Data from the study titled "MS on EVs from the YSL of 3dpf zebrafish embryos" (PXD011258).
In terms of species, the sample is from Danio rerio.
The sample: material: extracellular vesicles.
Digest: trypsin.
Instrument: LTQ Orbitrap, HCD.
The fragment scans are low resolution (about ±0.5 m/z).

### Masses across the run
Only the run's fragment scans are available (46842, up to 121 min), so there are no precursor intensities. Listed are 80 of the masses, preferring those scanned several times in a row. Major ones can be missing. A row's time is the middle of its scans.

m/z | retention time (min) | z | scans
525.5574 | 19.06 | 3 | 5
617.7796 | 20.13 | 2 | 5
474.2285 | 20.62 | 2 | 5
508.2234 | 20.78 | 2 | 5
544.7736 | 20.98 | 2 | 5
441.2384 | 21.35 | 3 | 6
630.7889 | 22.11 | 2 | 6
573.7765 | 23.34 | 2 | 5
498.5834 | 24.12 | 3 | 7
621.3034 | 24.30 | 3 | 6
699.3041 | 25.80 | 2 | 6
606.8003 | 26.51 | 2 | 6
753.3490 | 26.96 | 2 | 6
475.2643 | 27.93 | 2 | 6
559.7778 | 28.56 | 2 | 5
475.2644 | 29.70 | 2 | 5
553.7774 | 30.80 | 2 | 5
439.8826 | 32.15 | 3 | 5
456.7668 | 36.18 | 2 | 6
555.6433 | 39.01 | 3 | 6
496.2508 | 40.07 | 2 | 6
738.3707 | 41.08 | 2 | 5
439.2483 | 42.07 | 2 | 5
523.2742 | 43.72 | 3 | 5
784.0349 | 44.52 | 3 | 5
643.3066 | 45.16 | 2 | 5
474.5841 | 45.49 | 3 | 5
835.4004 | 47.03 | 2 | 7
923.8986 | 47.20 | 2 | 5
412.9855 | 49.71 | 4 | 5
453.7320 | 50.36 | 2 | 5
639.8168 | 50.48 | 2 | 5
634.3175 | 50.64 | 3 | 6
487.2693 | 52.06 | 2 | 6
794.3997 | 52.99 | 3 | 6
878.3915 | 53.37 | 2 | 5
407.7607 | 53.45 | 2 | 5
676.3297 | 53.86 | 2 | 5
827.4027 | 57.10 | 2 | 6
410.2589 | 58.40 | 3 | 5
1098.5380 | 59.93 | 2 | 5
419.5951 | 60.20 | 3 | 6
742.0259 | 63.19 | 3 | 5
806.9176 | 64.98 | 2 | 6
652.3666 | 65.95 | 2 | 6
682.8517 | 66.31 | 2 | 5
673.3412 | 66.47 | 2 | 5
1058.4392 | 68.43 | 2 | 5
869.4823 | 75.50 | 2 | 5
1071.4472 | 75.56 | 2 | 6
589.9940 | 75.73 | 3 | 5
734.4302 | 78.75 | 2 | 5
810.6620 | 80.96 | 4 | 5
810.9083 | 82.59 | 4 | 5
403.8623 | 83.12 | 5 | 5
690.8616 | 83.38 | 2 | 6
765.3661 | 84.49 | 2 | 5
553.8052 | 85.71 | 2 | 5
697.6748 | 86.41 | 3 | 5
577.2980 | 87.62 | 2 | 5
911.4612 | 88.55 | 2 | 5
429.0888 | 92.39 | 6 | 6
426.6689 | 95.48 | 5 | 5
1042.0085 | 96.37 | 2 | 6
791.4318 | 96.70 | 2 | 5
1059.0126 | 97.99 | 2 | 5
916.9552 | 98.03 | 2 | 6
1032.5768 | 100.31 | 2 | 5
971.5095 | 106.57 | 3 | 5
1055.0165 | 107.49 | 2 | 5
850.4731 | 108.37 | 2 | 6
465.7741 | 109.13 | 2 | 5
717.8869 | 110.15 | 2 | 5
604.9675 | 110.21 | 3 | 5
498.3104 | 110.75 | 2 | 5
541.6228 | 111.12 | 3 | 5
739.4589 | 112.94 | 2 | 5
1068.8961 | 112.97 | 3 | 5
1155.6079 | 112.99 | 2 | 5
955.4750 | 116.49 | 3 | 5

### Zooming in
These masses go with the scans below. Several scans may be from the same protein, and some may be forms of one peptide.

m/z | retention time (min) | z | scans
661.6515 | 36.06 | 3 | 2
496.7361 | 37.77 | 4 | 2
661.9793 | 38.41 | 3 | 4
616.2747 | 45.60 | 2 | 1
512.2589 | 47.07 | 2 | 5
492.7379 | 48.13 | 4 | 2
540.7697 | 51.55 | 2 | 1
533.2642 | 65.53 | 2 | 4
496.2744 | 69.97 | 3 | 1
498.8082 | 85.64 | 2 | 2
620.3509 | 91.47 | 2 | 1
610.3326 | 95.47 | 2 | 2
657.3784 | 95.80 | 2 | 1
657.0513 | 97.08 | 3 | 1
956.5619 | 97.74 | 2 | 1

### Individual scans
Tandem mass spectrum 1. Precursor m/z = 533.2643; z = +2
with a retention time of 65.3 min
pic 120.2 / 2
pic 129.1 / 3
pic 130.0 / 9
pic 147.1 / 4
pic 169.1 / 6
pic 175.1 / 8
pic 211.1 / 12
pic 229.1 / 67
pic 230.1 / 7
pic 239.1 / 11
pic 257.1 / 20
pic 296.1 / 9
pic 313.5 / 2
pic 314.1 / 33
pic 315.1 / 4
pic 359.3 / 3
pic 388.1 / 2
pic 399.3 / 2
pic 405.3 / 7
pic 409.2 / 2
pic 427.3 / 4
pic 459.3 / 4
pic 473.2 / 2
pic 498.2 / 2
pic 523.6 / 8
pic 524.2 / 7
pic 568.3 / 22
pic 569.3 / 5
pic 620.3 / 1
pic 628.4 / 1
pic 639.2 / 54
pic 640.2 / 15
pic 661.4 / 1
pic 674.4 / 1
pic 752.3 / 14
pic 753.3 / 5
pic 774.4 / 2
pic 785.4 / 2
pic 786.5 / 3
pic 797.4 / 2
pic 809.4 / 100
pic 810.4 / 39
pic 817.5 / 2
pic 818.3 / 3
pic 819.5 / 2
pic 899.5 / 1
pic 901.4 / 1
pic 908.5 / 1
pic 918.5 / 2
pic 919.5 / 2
Ions assigned: 130.0: a1; 175.1: y1; 229.1: a2; 239.1: b2-H2O; 257.1: b2; 296.1: b3-H2O; 314.1: b3; 388.1: y3-NH3; 399.3: a4; 409.2: b4-H2O; 427.3: b4; 498.2: b5; 524.2: precursor-H2O²⁺; 568.3: y4; 569.3: y4 iso1; 639.2: y5; 640.2: y5 iso1; 752.3: y6; 753.3: y6 iso1; 809.4: y7; 810.4: y7 iso1
First choice: [Acetyl]-DVGLAYTER - moderate

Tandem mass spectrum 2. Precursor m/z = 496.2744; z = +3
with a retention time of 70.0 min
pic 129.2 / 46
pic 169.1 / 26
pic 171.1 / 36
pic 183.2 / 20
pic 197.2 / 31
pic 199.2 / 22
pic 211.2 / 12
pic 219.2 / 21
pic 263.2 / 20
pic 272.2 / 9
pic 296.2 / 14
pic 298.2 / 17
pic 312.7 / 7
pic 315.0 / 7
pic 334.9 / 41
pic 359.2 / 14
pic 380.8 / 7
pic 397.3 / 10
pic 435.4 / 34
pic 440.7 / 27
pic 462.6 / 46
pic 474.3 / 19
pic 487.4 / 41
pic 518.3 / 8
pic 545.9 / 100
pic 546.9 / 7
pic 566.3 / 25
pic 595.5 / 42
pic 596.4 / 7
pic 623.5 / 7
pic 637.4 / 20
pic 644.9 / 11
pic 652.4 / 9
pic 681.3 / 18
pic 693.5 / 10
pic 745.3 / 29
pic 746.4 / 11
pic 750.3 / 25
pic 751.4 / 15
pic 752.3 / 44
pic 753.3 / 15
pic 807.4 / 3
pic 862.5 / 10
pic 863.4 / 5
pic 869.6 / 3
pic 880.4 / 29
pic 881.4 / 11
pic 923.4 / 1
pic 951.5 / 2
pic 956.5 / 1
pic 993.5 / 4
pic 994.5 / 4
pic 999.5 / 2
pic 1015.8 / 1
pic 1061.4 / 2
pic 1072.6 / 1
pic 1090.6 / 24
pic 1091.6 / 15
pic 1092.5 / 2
Ions assigned: 171.1: a2; 199.2: b2; 272.2: y2; 298.2: b3; 359.2: b7-H2O²⁺; 397.3: b4; 440.7: y7²⁺; 462.6: y12³⁺; 545.9: y9²⁺; 566.3: y4; 595.5: y10²⁺; 644.9: y11²⁺; 681.3: y5; 693.5: y12²⁺; 752.3: y6; 753.3: y6 iso1; 862.5: y7-H2O; 880.4: y7; 881.4: y7 iso1; 993.5: y8; 1090.6: y9; 1091.6: y9 iso1
First choice: TPVVPIKADYMPR - very high

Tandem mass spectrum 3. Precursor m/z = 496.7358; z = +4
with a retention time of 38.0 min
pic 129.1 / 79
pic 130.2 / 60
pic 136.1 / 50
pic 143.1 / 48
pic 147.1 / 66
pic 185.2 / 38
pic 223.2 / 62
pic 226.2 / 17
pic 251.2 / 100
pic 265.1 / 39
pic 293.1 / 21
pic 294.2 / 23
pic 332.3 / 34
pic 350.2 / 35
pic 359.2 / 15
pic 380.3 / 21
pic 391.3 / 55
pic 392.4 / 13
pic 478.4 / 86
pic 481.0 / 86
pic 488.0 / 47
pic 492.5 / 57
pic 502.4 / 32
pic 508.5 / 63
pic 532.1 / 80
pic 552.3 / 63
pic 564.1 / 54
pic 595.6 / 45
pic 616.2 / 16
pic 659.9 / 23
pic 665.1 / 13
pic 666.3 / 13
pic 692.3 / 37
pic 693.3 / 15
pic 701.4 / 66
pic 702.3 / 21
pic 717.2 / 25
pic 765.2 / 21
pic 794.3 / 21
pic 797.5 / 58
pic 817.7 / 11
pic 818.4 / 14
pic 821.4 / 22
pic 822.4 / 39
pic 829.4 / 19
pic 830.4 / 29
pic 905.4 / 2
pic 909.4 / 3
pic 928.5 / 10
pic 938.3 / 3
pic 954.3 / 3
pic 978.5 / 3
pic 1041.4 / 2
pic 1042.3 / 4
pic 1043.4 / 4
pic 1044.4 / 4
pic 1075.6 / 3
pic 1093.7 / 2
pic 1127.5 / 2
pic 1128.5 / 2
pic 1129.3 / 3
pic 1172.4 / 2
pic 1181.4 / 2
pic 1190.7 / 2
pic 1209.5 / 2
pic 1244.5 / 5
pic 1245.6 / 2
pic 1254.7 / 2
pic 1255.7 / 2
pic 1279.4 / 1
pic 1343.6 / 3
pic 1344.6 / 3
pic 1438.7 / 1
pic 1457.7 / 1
Ions assigned: 129.1: y1-H2O; 147.1: y1; 223.2: a2; 251.2: b2; 294.2: y2; 332.3: b3-H2O; 350.2: b3; 359.2: y9³⁺; 391.3: y3; 392.4: y3 iso1; 478.4: y12³⁺; 492.5: precursor-H2O⁴⁺; 508.5: b13³⁺; 532.1: b14³⁺; 552.3: b5; 595.6: y10²⁺; 616.2: y16³⁺; 659.9: y11²⁺; 666.3: b6; 692.3: y6; 693.3: y6 iso1; 717.2: y12²⁺; 794.3: b7; 797.5: b14²⁺; 817.7: y14²⁺; 829.4: y7; 909.4: b8; 928.5: y8; 1075.6: y9; 1127.5: a10
First choice: HLVSN[Deamidated]NKDM[Oxidation]VHDDAPFK - moderate; else HLVSNN[Deamidated]KDM[Oxidation]VHDDAPFK - very low

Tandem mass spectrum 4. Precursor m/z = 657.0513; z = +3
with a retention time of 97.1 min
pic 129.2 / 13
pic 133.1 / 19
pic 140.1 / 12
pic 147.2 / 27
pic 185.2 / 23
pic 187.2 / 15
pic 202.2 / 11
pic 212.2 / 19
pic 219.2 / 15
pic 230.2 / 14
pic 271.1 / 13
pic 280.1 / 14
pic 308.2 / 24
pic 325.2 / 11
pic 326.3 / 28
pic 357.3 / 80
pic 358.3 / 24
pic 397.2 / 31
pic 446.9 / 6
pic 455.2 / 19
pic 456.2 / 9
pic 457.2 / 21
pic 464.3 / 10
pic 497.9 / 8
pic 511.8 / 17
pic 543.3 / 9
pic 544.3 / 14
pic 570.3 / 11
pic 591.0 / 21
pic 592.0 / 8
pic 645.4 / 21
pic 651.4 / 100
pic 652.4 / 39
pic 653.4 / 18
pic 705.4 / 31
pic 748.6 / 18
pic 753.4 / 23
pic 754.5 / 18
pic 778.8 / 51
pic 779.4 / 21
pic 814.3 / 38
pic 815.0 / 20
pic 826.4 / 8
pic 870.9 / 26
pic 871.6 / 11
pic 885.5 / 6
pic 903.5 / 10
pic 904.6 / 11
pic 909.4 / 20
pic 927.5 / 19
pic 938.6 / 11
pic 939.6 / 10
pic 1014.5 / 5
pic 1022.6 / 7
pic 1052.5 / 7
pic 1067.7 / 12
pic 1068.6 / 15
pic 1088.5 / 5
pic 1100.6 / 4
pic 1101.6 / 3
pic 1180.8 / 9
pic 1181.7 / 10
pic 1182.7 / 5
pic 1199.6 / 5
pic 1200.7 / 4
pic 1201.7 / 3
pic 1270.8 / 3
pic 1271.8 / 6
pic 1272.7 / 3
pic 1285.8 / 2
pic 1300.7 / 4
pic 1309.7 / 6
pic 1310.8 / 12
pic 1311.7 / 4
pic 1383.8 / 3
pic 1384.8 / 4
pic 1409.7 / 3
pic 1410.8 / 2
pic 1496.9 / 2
Ions assigned: 129.2: y1-H2O; 147.2: y1; 202.2: a2; 212.2: b2-H2O; 230.2: b2; 325.2: b3-H2O; 326.3: b3-NH3; 357.3: y3; 358.3: y3 iso1; 397.2: b4-NH3; 543.3: b5-H2O or y14³⁺; 544.3: b5-NH3; 591.0: y10²⁺; 651.4: precursor-H2O³⁺; 705.4: y12²⁺; 748.6: b13-H2O²⁺; 753.4: y7; 778.8: y13²⁺; 814.3: y14²⁺; 870.9: y15²⁺; 885.5: b8-NH3; 938.6: y8; 1014.5: b9-NH3; 1067.7: y9; 1180.8: y10; 1199.6: b10-NH3; 1200.7: b10-NH3 iso1; 1300.7: b11-NH3; 1309.7: y11
First choice: QTLAFVEIEK[Carbamidomethyl]TPVVPIK - moderate

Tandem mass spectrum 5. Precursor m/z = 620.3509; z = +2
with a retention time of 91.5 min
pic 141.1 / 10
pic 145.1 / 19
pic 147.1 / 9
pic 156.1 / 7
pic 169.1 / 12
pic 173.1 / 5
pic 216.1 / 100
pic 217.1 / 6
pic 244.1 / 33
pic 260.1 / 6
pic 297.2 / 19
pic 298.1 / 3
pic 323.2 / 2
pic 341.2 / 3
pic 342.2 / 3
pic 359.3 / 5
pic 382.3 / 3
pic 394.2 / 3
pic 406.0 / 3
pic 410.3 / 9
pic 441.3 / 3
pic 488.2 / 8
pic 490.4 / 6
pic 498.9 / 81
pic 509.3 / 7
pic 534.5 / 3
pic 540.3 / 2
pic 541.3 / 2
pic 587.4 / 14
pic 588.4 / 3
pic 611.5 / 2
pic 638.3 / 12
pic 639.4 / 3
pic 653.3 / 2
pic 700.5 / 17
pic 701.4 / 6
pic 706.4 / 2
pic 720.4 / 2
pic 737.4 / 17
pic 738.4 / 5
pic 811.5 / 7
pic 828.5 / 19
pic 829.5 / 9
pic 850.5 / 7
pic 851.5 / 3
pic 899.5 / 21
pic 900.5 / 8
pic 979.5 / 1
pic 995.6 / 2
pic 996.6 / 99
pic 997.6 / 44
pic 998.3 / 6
Ions assigned: 145.1: a1; 147.1: y1; 173.1: b1; 216.1: a2; 244.1: b2; 260.1: y2; 323.2: b3-H2O; 359.3: y3; 394.2: b4-H2O; 488.2: y4; 498.9: y9²⁺; 534.5: y10²⁺; 540.3: b5; 587.4: y5; 588.4: y5 iso1; 653.3: b6; 700.5: y6; 701.4: y6 iso1; 811.5: y7-NH3; 828.5: y7; 829.5: y7 iso1; 899.5: y8; 900.5: y8 iso1; 996.6: y9; 997.6: y9 iso1
First choice: [Carbamidomethyl]-DAPAQIVEVLK - low; else D[Carbamidomethyl]APAQIVEVLK - very low

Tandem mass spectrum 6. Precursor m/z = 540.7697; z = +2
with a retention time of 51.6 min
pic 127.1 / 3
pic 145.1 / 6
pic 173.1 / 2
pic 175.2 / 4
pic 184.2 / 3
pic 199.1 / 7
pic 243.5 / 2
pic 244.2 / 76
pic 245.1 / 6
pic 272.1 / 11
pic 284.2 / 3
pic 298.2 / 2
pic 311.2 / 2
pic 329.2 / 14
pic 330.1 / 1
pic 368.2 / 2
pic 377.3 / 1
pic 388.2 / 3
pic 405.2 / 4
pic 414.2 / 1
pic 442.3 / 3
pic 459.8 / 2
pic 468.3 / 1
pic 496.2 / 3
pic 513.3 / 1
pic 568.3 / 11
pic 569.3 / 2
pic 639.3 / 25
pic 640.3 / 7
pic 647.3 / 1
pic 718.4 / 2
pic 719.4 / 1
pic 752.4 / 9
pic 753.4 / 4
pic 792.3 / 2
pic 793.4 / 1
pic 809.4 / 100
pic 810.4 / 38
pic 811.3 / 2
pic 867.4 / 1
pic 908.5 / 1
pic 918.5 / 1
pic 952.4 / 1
Ions assigned: 145.1: a1; 175.2: y1; 244.2: a2; 272.1: b2; 311.2: b3-H2O; 329.2: b3; 388.2: y3-NH3; 405.2: y3; 442.3: b4; 496.2: b5-NH3; 513.3: b5; 568.3: y4; 569.3: y4 iso1; 639.3: y5; 640.3: y5 iso1; 752.4: y6; 753.4: y6 iso1; 809.4: y7; 810.4: y7 iso1
First choice: [Carbamidomethyl]-DVGLAYTER - moderate; else D[Carbamidomethyl]VGLAYTER - very low

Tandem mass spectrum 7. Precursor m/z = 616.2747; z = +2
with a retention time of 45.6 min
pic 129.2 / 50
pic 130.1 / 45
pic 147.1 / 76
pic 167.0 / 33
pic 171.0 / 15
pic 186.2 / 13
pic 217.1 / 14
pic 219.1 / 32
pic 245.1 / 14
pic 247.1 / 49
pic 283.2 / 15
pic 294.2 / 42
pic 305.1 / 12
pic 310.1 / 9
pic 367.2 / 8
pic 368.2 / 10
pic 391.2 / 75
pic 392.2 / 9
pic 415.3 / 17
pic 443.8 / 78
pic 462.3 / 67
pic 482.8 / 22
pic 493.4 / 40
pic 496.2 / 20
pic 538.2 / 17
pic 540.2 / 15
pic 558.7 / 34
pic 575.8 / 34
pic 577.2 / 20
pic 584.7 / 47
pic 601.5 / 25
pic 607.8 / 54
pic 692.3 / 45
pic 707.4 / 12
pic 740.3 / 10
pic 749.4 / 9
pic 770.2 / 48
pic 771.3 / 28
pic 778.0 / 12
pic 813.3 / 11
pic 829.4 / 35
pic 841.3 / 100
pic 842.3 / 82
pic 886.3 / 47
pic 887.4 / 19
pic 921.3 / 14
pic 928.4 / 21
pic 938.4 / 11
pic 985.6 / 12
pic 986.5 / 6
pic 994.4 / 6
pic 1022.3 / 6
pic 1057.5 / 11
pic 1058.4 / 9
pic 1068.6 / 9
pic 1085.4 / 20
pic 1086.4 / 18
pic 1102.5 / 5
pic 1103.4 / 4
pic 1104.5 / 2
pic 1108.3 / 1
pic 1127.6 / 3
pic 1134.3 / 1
Ions assigned: 129.2: y1-H2O; 147.1: y1; 219.1: a2; 247.1: b2; 294.2: y2; 391.2: y3; 392.2: y3 iso1; 443.8: y7²⁺; 462.3: y4; 493.4: y8²⁺; 540.2: b4; 558.7: y9²⁺; 577.2: y5; 692.3: y6; 770.2: b6; 771.3: b6 iso1; 813.3: a7; 841.3: b7; 886.3: y7; 887.4: y7 iso1; 938.4: b8; 985.6: y8; 986.5: y8 iso1; 1057.5: a9; 1085.4: b9; 1086.4: b9 iso1
First choice: DMVH[Carbamidomethyl]DDAPFK - moderate

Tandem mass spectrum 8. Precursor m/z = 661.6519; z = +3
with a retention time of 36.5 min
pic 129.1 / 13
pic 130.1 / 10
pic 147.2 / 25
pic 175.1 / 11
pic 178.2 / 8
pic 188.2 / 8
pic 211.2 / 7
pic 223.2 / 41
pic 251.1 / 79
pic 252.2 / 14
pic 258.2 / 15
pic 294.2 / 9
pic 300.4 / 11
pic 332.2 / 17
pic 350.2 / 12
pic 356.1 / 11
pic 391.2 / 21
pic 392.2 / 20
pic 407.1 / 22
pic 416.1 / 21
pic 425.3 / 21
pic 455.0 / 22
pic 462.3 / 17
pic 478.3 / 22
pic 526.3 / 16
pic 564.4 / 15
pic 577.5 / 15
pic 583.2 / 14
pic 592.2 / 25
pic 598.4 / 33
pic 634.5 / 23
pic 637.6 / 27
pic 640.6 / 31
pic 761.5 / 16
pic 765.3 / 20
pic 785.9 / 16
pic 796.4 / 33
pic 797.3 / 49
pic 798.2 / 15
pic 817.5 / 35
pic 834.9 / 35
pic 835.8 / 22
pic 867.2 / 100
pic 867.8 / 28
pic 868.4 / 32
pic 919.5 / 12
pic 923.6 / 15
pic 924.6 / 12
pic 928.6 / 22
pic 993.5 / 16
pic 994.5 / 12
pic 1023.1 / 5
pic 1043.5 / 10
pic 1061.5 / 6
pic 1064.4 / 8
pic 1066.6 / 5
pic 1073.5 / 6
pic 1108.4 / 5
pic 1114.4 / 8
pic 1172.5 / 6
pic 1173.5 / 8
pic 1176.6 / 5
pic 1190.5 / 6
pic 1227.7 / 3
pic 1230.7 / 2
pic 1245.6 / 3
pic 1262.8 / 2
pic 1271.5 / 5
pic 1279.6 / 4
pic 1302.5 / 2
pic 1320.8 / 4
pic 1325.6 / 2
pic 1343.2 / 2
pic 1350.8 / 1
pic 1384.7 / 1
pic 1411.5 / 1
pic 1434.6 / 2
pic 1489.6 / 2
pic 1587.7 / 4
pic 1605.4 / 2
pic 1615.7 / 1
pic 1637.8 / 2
Ions assigned: 129.1: y1-H2O; 147.2: y1; 223.2: a2; 251.1: b2; 294.2: y2; 332.2: b3-H2O; 350.2: b3; 391.2: y3; 455.0: b8²⁺; 462.3: y4; 478.3: y12³⁺; 577.5: y5; 761.5: b13²⁺; 797.3: b14²⁺; 817.5: y14²⁺; 867.2: y15²⁺; 923.6: y16²⁺; 928.6: y8; 1172.5: y10-H2O; 1173.5: y10-NH3; 1190.5: y10
First choice: HLVSNNKDM[Oxidation]VHDDAPFK - very high

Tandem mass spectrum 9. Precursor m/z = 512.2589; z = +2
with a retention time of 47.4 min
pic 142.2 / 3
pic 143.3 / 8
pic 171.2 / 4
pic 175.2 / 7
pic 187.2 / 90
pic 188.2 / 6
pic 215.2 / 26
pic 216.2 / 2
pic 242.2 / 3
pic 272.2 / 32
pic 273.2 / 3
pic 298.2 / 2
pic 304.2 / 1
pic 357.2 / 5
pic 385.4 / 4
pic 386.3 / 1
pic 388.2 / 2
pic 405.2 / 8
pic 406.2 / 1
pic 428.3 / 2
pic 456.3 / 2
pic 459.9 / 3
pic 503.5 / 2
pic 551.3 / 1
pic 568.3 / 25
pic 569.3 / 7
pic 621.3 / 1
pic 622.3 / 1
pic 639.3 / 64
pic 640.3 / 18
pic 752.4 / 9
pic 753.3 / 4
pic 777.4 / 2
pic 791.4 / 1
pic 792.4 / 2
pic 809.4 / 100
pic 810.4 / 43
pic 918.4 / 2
Ions assigned: 175.2: y1; 187.2: a2; 215.2: b2; 272.2: b3; 304.2: y2; 357.2: a4; 385.4: b4; 386.3: b4 iso1; 388.2: y3-NH3; 405.2: y3; 406.2: y3 iso1; 456.3: b5; 503.5: precursor-H2O²⁺; 568.3: y4; 569.3: y4 iso1; 621.3: y5-H2O; 639.3: y5; 640.3: y5 iso1; 752.4: y6; 753.3: y6 iso1; 791.4: y7-H2O; 792.4: y7-NH3; 809.4: y7; 810.4: y7 iso1
First choice: DVGLAYTER - very high

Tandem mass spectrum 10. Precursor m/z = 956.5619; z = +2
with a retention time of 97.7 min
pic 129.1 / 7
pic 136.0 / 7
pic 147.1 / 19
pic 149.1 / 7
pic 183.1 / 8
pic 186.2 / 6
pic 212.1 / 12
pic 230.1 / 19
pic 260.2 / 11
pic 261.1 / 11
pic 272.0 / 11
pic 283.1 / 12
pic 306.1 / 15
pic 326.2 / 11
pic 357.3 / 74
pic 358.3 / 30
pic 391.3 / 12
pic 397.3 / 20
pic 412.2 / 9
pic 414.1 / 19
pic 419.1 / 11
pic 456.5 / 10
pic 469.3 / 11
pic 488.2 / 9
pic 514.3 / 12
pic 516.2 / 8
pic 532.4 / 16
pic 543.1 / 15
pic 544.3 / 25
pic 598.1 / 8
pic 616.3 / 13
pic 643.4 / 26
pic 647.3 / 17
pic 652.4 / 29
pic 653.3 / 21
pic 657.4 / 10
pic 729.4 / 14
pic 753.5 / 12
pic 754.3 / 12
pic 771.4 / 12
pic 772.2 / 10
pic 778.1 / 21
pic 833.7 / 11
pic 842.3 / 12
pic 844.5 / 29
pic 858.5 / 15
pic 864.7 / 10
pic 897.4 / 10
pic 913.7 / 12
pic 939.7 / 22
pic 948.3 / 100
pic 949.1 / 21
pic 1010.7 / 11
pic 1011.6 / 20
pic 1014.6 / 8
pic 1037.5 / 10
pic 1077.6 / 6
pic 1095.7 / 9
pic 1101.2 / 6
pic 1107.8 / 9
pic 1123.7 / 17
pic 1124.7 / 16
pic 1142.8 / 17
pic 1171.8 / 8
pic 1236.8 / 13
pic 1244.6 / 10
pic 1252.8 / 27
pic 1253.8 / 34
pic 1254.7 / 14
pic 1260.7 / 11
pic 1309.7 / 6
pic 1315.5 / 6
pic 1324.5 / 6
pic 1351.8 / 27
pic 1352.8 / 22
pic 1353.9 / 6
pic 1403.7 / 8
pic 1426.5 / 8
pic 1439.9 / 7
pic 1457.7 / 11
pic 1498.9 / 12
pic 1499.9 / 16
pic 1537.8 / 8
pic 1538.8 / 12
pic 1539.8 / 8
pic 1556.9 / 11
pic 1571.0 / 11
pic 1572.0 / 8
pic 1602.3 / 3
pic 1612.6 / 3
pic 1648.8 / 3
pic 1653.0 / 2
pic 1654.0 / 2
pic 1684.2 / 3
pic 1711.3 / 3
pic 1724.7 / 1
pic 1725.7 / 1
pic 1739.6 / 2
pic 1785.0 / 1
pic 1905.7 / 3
Ions assigned: 129.1: y1-H2O; 147.1: y1; 212.1: b2-H2O; 230.1: b2; 260.2: y2; 326.2: b3-NH3; 357.3: y3; 397.3: b4-NH3; 456.5: y4; 544.3: b5-NH3; 643.4: b6-NH3; 652.4: y6; 753.5: y7; 771.4: b7-H2O; 842.3: y15²⁺; 1010.7: y9; 1014.6: b9-NH3; 1123.7: y10; 1252.8: y11; 1260.7: b11; 1351.8: y12; 1352.8: y12 iso1; 1439.9: b13-NH3; 1498.9: y13; 1537.8: b14-H2O; 1538.8: b14-NH3; 1539.8: b14-NH3 iso1; 1653.0: b15; 1654.0: b15 iso1
First choice: QTLAFVEIEKTPVVPIK - very high

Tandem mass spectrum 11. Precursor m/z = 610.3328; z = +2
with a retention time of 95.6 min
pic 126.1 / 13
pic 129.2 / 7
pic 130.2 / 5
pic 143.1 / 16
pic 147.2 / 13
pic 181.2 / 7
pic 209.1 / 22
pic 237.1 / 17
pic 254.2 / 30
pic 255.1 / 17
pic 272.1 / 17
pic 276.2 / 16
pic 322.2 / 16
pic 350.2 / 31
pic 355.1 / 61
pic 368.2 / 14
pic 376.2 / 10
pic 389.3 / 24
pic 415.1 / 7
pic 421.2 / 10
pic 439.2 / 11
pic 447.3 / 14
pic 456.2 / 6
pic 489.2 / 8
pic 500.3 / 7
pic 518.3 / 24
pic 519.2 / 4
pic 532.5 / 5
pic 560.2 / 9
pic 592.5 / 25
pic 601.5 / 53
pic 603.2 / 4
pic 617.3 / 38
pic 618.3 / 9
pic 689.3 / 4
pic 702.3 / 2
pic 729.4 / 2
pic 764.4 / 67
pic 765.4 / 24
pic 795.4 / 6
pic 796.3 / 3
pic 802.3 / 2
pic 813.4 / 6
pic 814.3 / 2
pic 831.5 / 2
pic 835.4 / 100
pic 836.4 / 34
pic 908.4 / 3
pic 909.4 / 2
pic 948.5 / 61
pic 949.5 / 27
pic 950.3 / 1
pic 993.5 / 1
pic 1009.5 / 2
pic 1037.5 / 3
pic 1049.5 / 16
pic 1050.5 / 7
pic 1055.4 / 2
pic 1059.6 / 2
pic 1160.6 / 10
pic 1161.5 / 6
Ions assigned: 129.2: y1-H2O; 143.1: a1; 147.2: y1; 254.2: b2-H2O; 272.1: b2; 276.2: y2; 368.2: b3-NH3; 389.3: y3; 439.2: b4-NH3; 456.2: b4; 500.3: y4-H2O; 518.3: y4; 519.2: y4 iso1; 601.5: precursor-H2O²⁺; 603.2: b5; 617.3: y5; 618.3: y5 iso1; 702.3: b6; 764.4: y6; 765.4: y6 iso1; 813.4: b7-H2O; 831.5: b7; 835.4: y7; 836.4: y7 iso1; 948.5: y8; 949.5: y8 iso1; 1049.5: y9; 1050.5: y9 iso1
First choice: [Acetyl]-QTLAFVEIEK - moderate

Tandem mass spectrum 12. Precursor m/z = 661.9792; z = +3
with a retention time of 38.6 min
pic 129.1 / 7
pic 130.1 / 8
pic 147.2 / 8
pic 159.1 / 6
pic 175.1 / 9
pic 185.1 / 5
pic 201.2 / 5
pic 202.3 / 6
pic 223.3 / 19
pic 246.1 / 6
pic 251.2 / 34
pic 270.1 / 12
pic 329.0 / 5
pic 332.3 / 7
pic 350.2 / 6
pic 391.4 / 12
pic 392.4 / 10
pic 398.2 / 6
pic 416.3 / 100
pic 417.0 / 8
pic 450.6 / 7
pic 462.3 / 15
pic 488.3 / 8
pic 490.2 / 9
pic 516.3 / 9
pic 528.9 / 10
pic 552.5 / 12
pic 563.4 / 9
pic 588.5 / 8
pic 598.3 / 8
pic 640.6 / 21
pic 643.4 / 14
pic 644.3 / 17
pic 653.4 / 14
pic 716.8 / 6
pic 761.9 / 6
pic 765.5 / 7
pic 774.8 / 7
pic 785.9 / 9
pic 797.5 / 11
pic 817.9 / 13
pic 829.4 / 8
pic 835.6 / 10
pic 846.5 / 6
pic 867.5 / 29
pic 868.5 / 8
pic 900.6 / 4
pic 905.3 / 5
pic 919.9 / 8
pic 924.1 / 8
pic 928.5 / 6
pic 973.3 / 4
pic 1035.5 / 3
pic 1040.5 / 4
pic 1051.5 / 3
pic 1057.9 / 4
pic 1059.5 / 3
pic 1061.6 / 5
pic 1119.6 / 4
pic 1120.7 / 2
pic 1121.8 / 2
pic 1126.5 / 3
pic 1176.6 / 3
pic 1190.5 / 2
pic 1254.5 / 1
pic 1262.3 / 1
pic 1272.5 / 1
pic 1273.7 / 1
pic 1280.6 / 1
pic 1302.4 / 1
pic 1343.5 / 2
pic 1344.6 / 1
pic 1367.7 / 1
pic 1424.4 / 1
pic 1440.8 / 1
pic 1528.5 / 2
Relative to scan 8, this peptide measures about 0.98 Da heavier. Shared peaks include that scan's y1, y3, y4, y8, y10, y14²⁺, y15²⁺ and y16²⁺.
Ions assigned: 129.1: y1-H2O; 130.1: y1-NH3; 147.2: y1; 223.3: a2; 251.2: b2; 332.3: b3-H2O; 350.2: b3; 391.4: y3; 462.3: y4; 528.9: b9²⁺; 552.5: b5; 716.8: y12²⁺; 761.9: b13²⁺; 765.5: y13-H2O²⁺; 774.8: y13²⁺; 797.5: b14²⁺; 817.9: y14²⁺; 829.4: y7; 867.5: y15²⁺; 919.9: b16²⁺; 924.1: y16²⁺; 928.5: y8; 1190.5: y10
First choice: HLVSN[Deamidated]NKDM[Oxidation]VHDDAPFK - high

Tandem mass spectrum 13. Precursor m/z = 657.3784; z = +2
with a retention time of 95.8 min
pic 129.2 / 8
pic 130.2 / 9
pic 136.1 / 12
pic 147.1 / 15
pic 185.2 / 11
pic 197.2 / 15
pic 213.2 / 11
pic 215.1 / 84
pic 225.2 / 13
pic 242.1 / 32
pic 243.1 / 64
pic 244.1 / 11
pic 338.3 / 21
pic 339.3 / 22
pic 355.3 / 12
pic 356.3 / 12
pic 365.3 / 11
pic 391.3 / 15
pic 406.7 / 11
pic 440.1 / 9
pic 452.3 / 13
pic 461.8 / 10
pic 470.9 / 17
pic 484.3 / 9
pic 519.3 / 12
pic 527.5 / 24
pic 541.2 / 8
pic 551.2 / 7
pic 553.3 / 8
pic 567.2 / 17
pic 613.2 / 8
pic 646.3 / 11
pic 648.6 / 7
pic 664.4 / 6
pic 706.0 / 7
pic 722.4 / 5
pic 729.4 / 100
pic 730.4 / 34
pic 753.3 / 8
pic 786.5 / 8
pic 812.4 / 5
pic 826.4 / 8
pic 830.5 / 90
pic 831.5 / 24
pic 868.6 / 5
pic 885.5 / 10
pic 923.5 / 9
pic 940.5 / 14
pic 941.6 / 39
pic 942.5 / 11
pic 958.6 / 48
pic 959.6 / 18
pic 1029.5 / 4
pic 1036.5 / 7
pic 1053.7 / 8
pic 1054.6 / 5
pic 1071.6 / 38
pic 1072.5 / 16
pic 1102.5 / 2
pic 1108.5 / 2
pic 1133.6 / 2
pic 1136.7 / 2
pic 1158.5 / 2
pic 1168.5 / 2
Ions assigned: 129.2: y1-H2O; 130.2: y1-NH3; 147.1: y1; 215.1: a2; 225.2: b2-H2O; 243.1: b2; 338.3: b3-H2O; 356.3: b3; 365.3: y6²⁺; 391.3: y3; 470.9: y8-H2O²⁺; 484.3: b4; 519.3: y4; 527.5: y9-H2O²⁺; 648.6: precursor-H2O²⁺; 664.4: b6-H2O; 729.4: y6; 730.4: y6 iso1; 812.4: y7-H2O; 830.5: y7; 831.5: y7 iso1; 923.5: b8; 940.5: y8-H2O; 941.6: y8-NH3; 942.5: y8-NH3 iso1; 958.6: y8; 959.6: y8 iso1; 1036.5: b9; 1053.7: y9-H2O; 1071.6: y9; 1072.5: y9 iso1
First choice: EILQTPIQLMK - low; else EILQTPLQLMK - low

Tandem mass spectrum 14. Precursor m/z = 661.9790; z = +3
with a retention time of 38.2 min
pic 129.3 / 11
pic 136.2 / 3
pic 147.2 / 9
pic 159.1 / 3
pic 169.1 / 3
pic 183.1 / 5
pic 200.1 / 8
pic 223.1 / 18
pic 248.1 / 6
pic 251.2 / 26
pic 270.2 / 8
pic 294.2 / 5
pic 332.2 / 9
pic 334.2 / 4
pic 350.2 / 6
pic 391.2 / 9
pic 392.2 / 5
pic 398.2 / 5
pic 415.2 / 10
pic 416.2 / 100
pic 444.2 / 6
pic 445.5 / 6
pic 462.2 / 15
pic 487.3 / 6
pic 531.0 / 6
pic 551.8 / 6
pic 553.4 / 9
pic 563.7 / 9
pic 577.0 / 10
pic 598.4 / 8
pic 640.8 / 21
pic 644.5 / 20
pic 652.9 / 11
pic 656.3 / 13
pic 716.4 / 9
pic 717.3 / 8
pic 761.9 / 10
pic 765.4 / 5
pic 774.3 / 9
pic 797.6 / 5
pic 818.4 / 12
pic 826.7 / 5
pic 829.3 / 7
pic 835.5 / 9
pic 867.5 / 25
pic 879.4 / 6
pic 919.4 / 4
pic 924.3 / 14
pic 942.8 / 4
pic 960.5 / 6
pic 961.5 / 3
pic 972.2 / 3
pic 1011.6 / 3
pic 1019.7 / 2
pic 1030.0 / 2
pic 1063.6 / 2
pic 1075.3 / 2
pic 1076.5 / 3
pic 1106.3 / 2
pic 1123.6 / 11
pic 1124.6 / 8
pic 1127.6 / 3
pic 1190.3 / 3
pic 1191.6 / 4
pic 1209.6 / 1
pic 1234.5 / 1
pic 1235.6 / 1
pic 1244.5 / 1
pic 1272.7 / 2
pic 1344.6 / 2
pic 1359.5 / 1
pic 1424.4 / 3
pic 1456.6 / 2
Same precursor as scan 12 and at about the same time. A modification may sit on another residue here, which would move the fragments between the two sites. Shared peaks include scan 12's y1, y3, y4, y7, y10, y13²⁺, y15²⁺ and y16²⁺.
Ions assigned: 147.2: y1; 223.1: a2; 251.2: b2; 294.2: y2; 332.2: b3-H2O; 350.2: b3; 391.2: y3; 415.2: y7²⁺; 444.2: y4-H2O; 462.2: y4; 577.0: y5; 656.3: precursor-H2O³⁺; 761.9: b13²⁺; 765.4: y13-H2O²⁺; 774.3: y13²⁺; 797.6: b14²⁺; 829.3: y7; 867.5: y15²⁺; 919.4: b16²⁺; 924.3: y16²⁺; 1075.3: y9; 1190.3: y10
First choice: HLVSNN[Deamidated]KDM[Oxidation]VHDDAPFK - low; else HLVSN[Deamidated]NKDM[Oxidation]VHDDAPFK - low

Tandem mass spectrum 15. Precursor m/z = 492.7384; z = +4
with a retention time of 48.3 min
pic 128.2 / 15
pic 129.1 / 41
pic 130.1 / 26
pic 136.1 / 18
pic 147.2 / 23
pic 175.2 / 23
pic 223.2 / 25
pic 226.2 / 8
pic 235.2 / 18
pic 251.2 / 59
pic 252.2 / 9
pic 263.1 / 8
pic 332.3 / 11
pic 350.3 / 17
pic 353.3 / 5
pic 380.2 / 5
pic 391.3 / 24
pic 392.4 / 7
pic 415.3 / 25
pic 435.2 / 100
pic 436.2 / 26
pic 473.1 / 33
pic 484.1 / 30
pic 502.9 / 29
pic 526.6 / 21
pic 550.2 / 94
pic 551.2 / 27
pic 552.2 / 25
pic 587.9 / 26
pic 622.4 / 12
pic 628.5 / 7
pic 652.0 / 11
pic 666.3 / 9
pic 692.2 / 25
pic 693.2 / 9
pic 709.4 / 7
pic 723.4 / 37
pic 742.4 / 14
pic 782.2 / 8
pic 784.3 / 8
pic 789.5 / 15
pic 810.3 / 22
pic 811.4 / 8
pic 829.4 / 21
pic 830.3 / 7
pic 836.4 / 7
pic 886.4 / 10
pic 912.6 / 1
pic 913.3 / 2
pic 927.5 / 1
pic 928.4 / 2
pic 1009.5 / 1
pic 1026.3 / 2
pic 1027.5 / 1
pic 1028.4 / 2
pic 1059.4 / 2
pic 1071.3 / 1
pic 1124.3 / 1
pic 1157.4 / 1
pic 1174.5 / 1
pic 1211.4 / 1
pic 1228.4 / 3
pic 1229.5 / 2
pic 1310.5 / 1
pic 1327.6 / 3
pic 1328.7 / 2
Against scan 12, this peptide measures about 15.99 Da lighter. Recurring here: scan 12's b2, b3, y1, y3, y7 and y8. Shifted by that mass, divided by the ion's charge: scan 12's b14²⁺ to 789.5, y10 to 1174.5, y14²⁺ to 810.3.
Ions assigned: 129.1: y1-H2O; 147.2: y1; 223.2: a2; 251.2: b2; 332.3: b3-H2O; 350.3: b3; 391.3: y3; 392.4: y3 iso1; 415.3: y7²⁺; 435.2: y11³⁺; 502.9: b13³⁺; 587.9: y10²⁺; 652.0: y11²⁺; 666.3: b6; 692.2: y6; 693.2: y6 iso1; 709.4: y12²⁺; 789.5: b14²⁺; 810.3: y14²⁺; 829.4: y7; 830.3: y7 iso1; 928.4: y8; 1174.5: y10
First choice: HLVSNN[Deamidated]KDMVHDDAPFK - moderate; else HLVSN[Deamidated]NKDMVHDDAPFK - very low

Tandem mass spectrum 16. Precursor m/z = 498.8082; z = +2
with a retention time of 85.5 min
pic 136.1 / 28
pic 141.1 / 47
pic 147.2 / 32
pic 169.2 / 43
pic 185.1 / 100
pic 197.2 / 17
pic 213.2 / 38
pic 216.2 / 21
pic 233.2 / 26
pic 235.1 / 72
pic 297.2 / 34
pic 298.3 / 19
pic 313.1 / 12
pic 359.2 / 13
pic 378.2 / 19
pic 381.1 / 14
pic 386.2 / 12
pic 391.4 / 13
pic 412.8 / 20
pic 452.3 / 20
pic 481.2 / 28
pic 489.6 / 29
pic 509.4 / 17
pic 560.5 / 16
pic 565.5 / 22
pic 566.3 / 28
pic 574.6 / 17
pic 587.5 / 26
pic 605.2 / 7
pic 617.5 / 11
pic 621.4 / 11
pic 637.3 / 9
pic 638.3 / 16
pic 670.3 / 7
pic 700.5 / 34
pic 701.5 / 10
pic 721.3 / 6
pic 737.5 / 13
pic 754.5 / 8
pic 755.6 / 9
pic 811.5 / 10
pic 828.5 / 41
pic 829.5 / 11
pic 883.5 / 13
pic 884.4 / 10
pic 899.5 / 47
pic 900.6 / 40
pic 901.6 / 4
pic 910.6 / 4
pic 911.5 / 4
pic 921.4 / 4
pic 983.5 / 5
Ions assigned: 141.1: a2; 147.2: y1; 169.2: b2; 297.2: b3; 359.2: y3; 509.4: b5; 587.5: y5; 621.4: b6-NH3; 638.3: b6; 700.5: y6; 701.5: y6 iso1; 737.5: b7; 811.5: y7-NH3; 828.5: y7; 829.5: y7 iso1; 899.5: y8
First choice: PAQIVEVLK - very high

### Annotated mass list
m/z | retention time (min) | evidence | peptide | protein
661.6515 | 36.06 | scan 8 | HLVSNNKDM[Oxidation]VHDDAPFK | vtg1
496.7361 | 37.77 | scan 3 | HLVSN[Deamidated]NKDM[Oxidation]VHDDAPFK (site uncertain) | vtg1
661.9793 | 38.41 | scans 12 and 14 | HLVSN[Deamidated]NKDM[Oxidation]VHDDAPFK | vtg1
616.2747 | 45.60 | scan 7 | DMVH[Carbamidomethyl]DDAPFK (uncertain) | vtg1, if the peptide is right
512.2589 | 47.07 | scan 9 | DVGLAYTER | vtg1
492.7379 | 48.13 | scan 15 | HLVSNN[Deamidated]KDMVHDDAPFK (site uncertain) | vtg1
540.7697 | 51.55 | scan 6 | [Carbamidomethyl]-DVGLAYTER (site uncertain) | vtg1
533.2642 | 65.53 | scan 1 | [Acetyl]-DVGLAYTER (uncertain) | vtg1, if the peptide is right
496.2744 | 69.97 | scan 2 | TPVVPIKADYMPR | vtg1
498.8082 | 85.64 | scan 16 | PAQIVEVLK | vtg1
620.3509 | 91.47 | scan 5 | [Carbamidomethyl]-DAPAQIVEVLK (site uncertain) | vtg1
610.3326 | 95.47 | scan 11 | [Acetyl]-QTLAFVEIEK (uncertain) | vtg1, if the peptide is right
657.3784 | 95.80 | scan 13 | EILQTPIQLMK (I or L uncertain) | vtg1
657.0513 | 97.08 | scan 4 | QTLAFVEIEK[Carbamidomethyl]TPVVPIK (uncertain) | vtg1, if the peptide is right
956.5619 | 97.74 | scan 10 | QTLAFVEIEKTPVVPIK | vtg1

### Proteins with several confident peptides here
- Scans 2, 3, 5, 6, 8, 9, 10, 12, 13, 14, 15 and 16: 7 peptides of Vitellogenin 1 (vtg1, Q1LWN2). These scans cover residues 195-203, 260-282, 292-302 and 305-332 of its 1362 residues. Scans 1, 4, 7 and 11 may belong here too.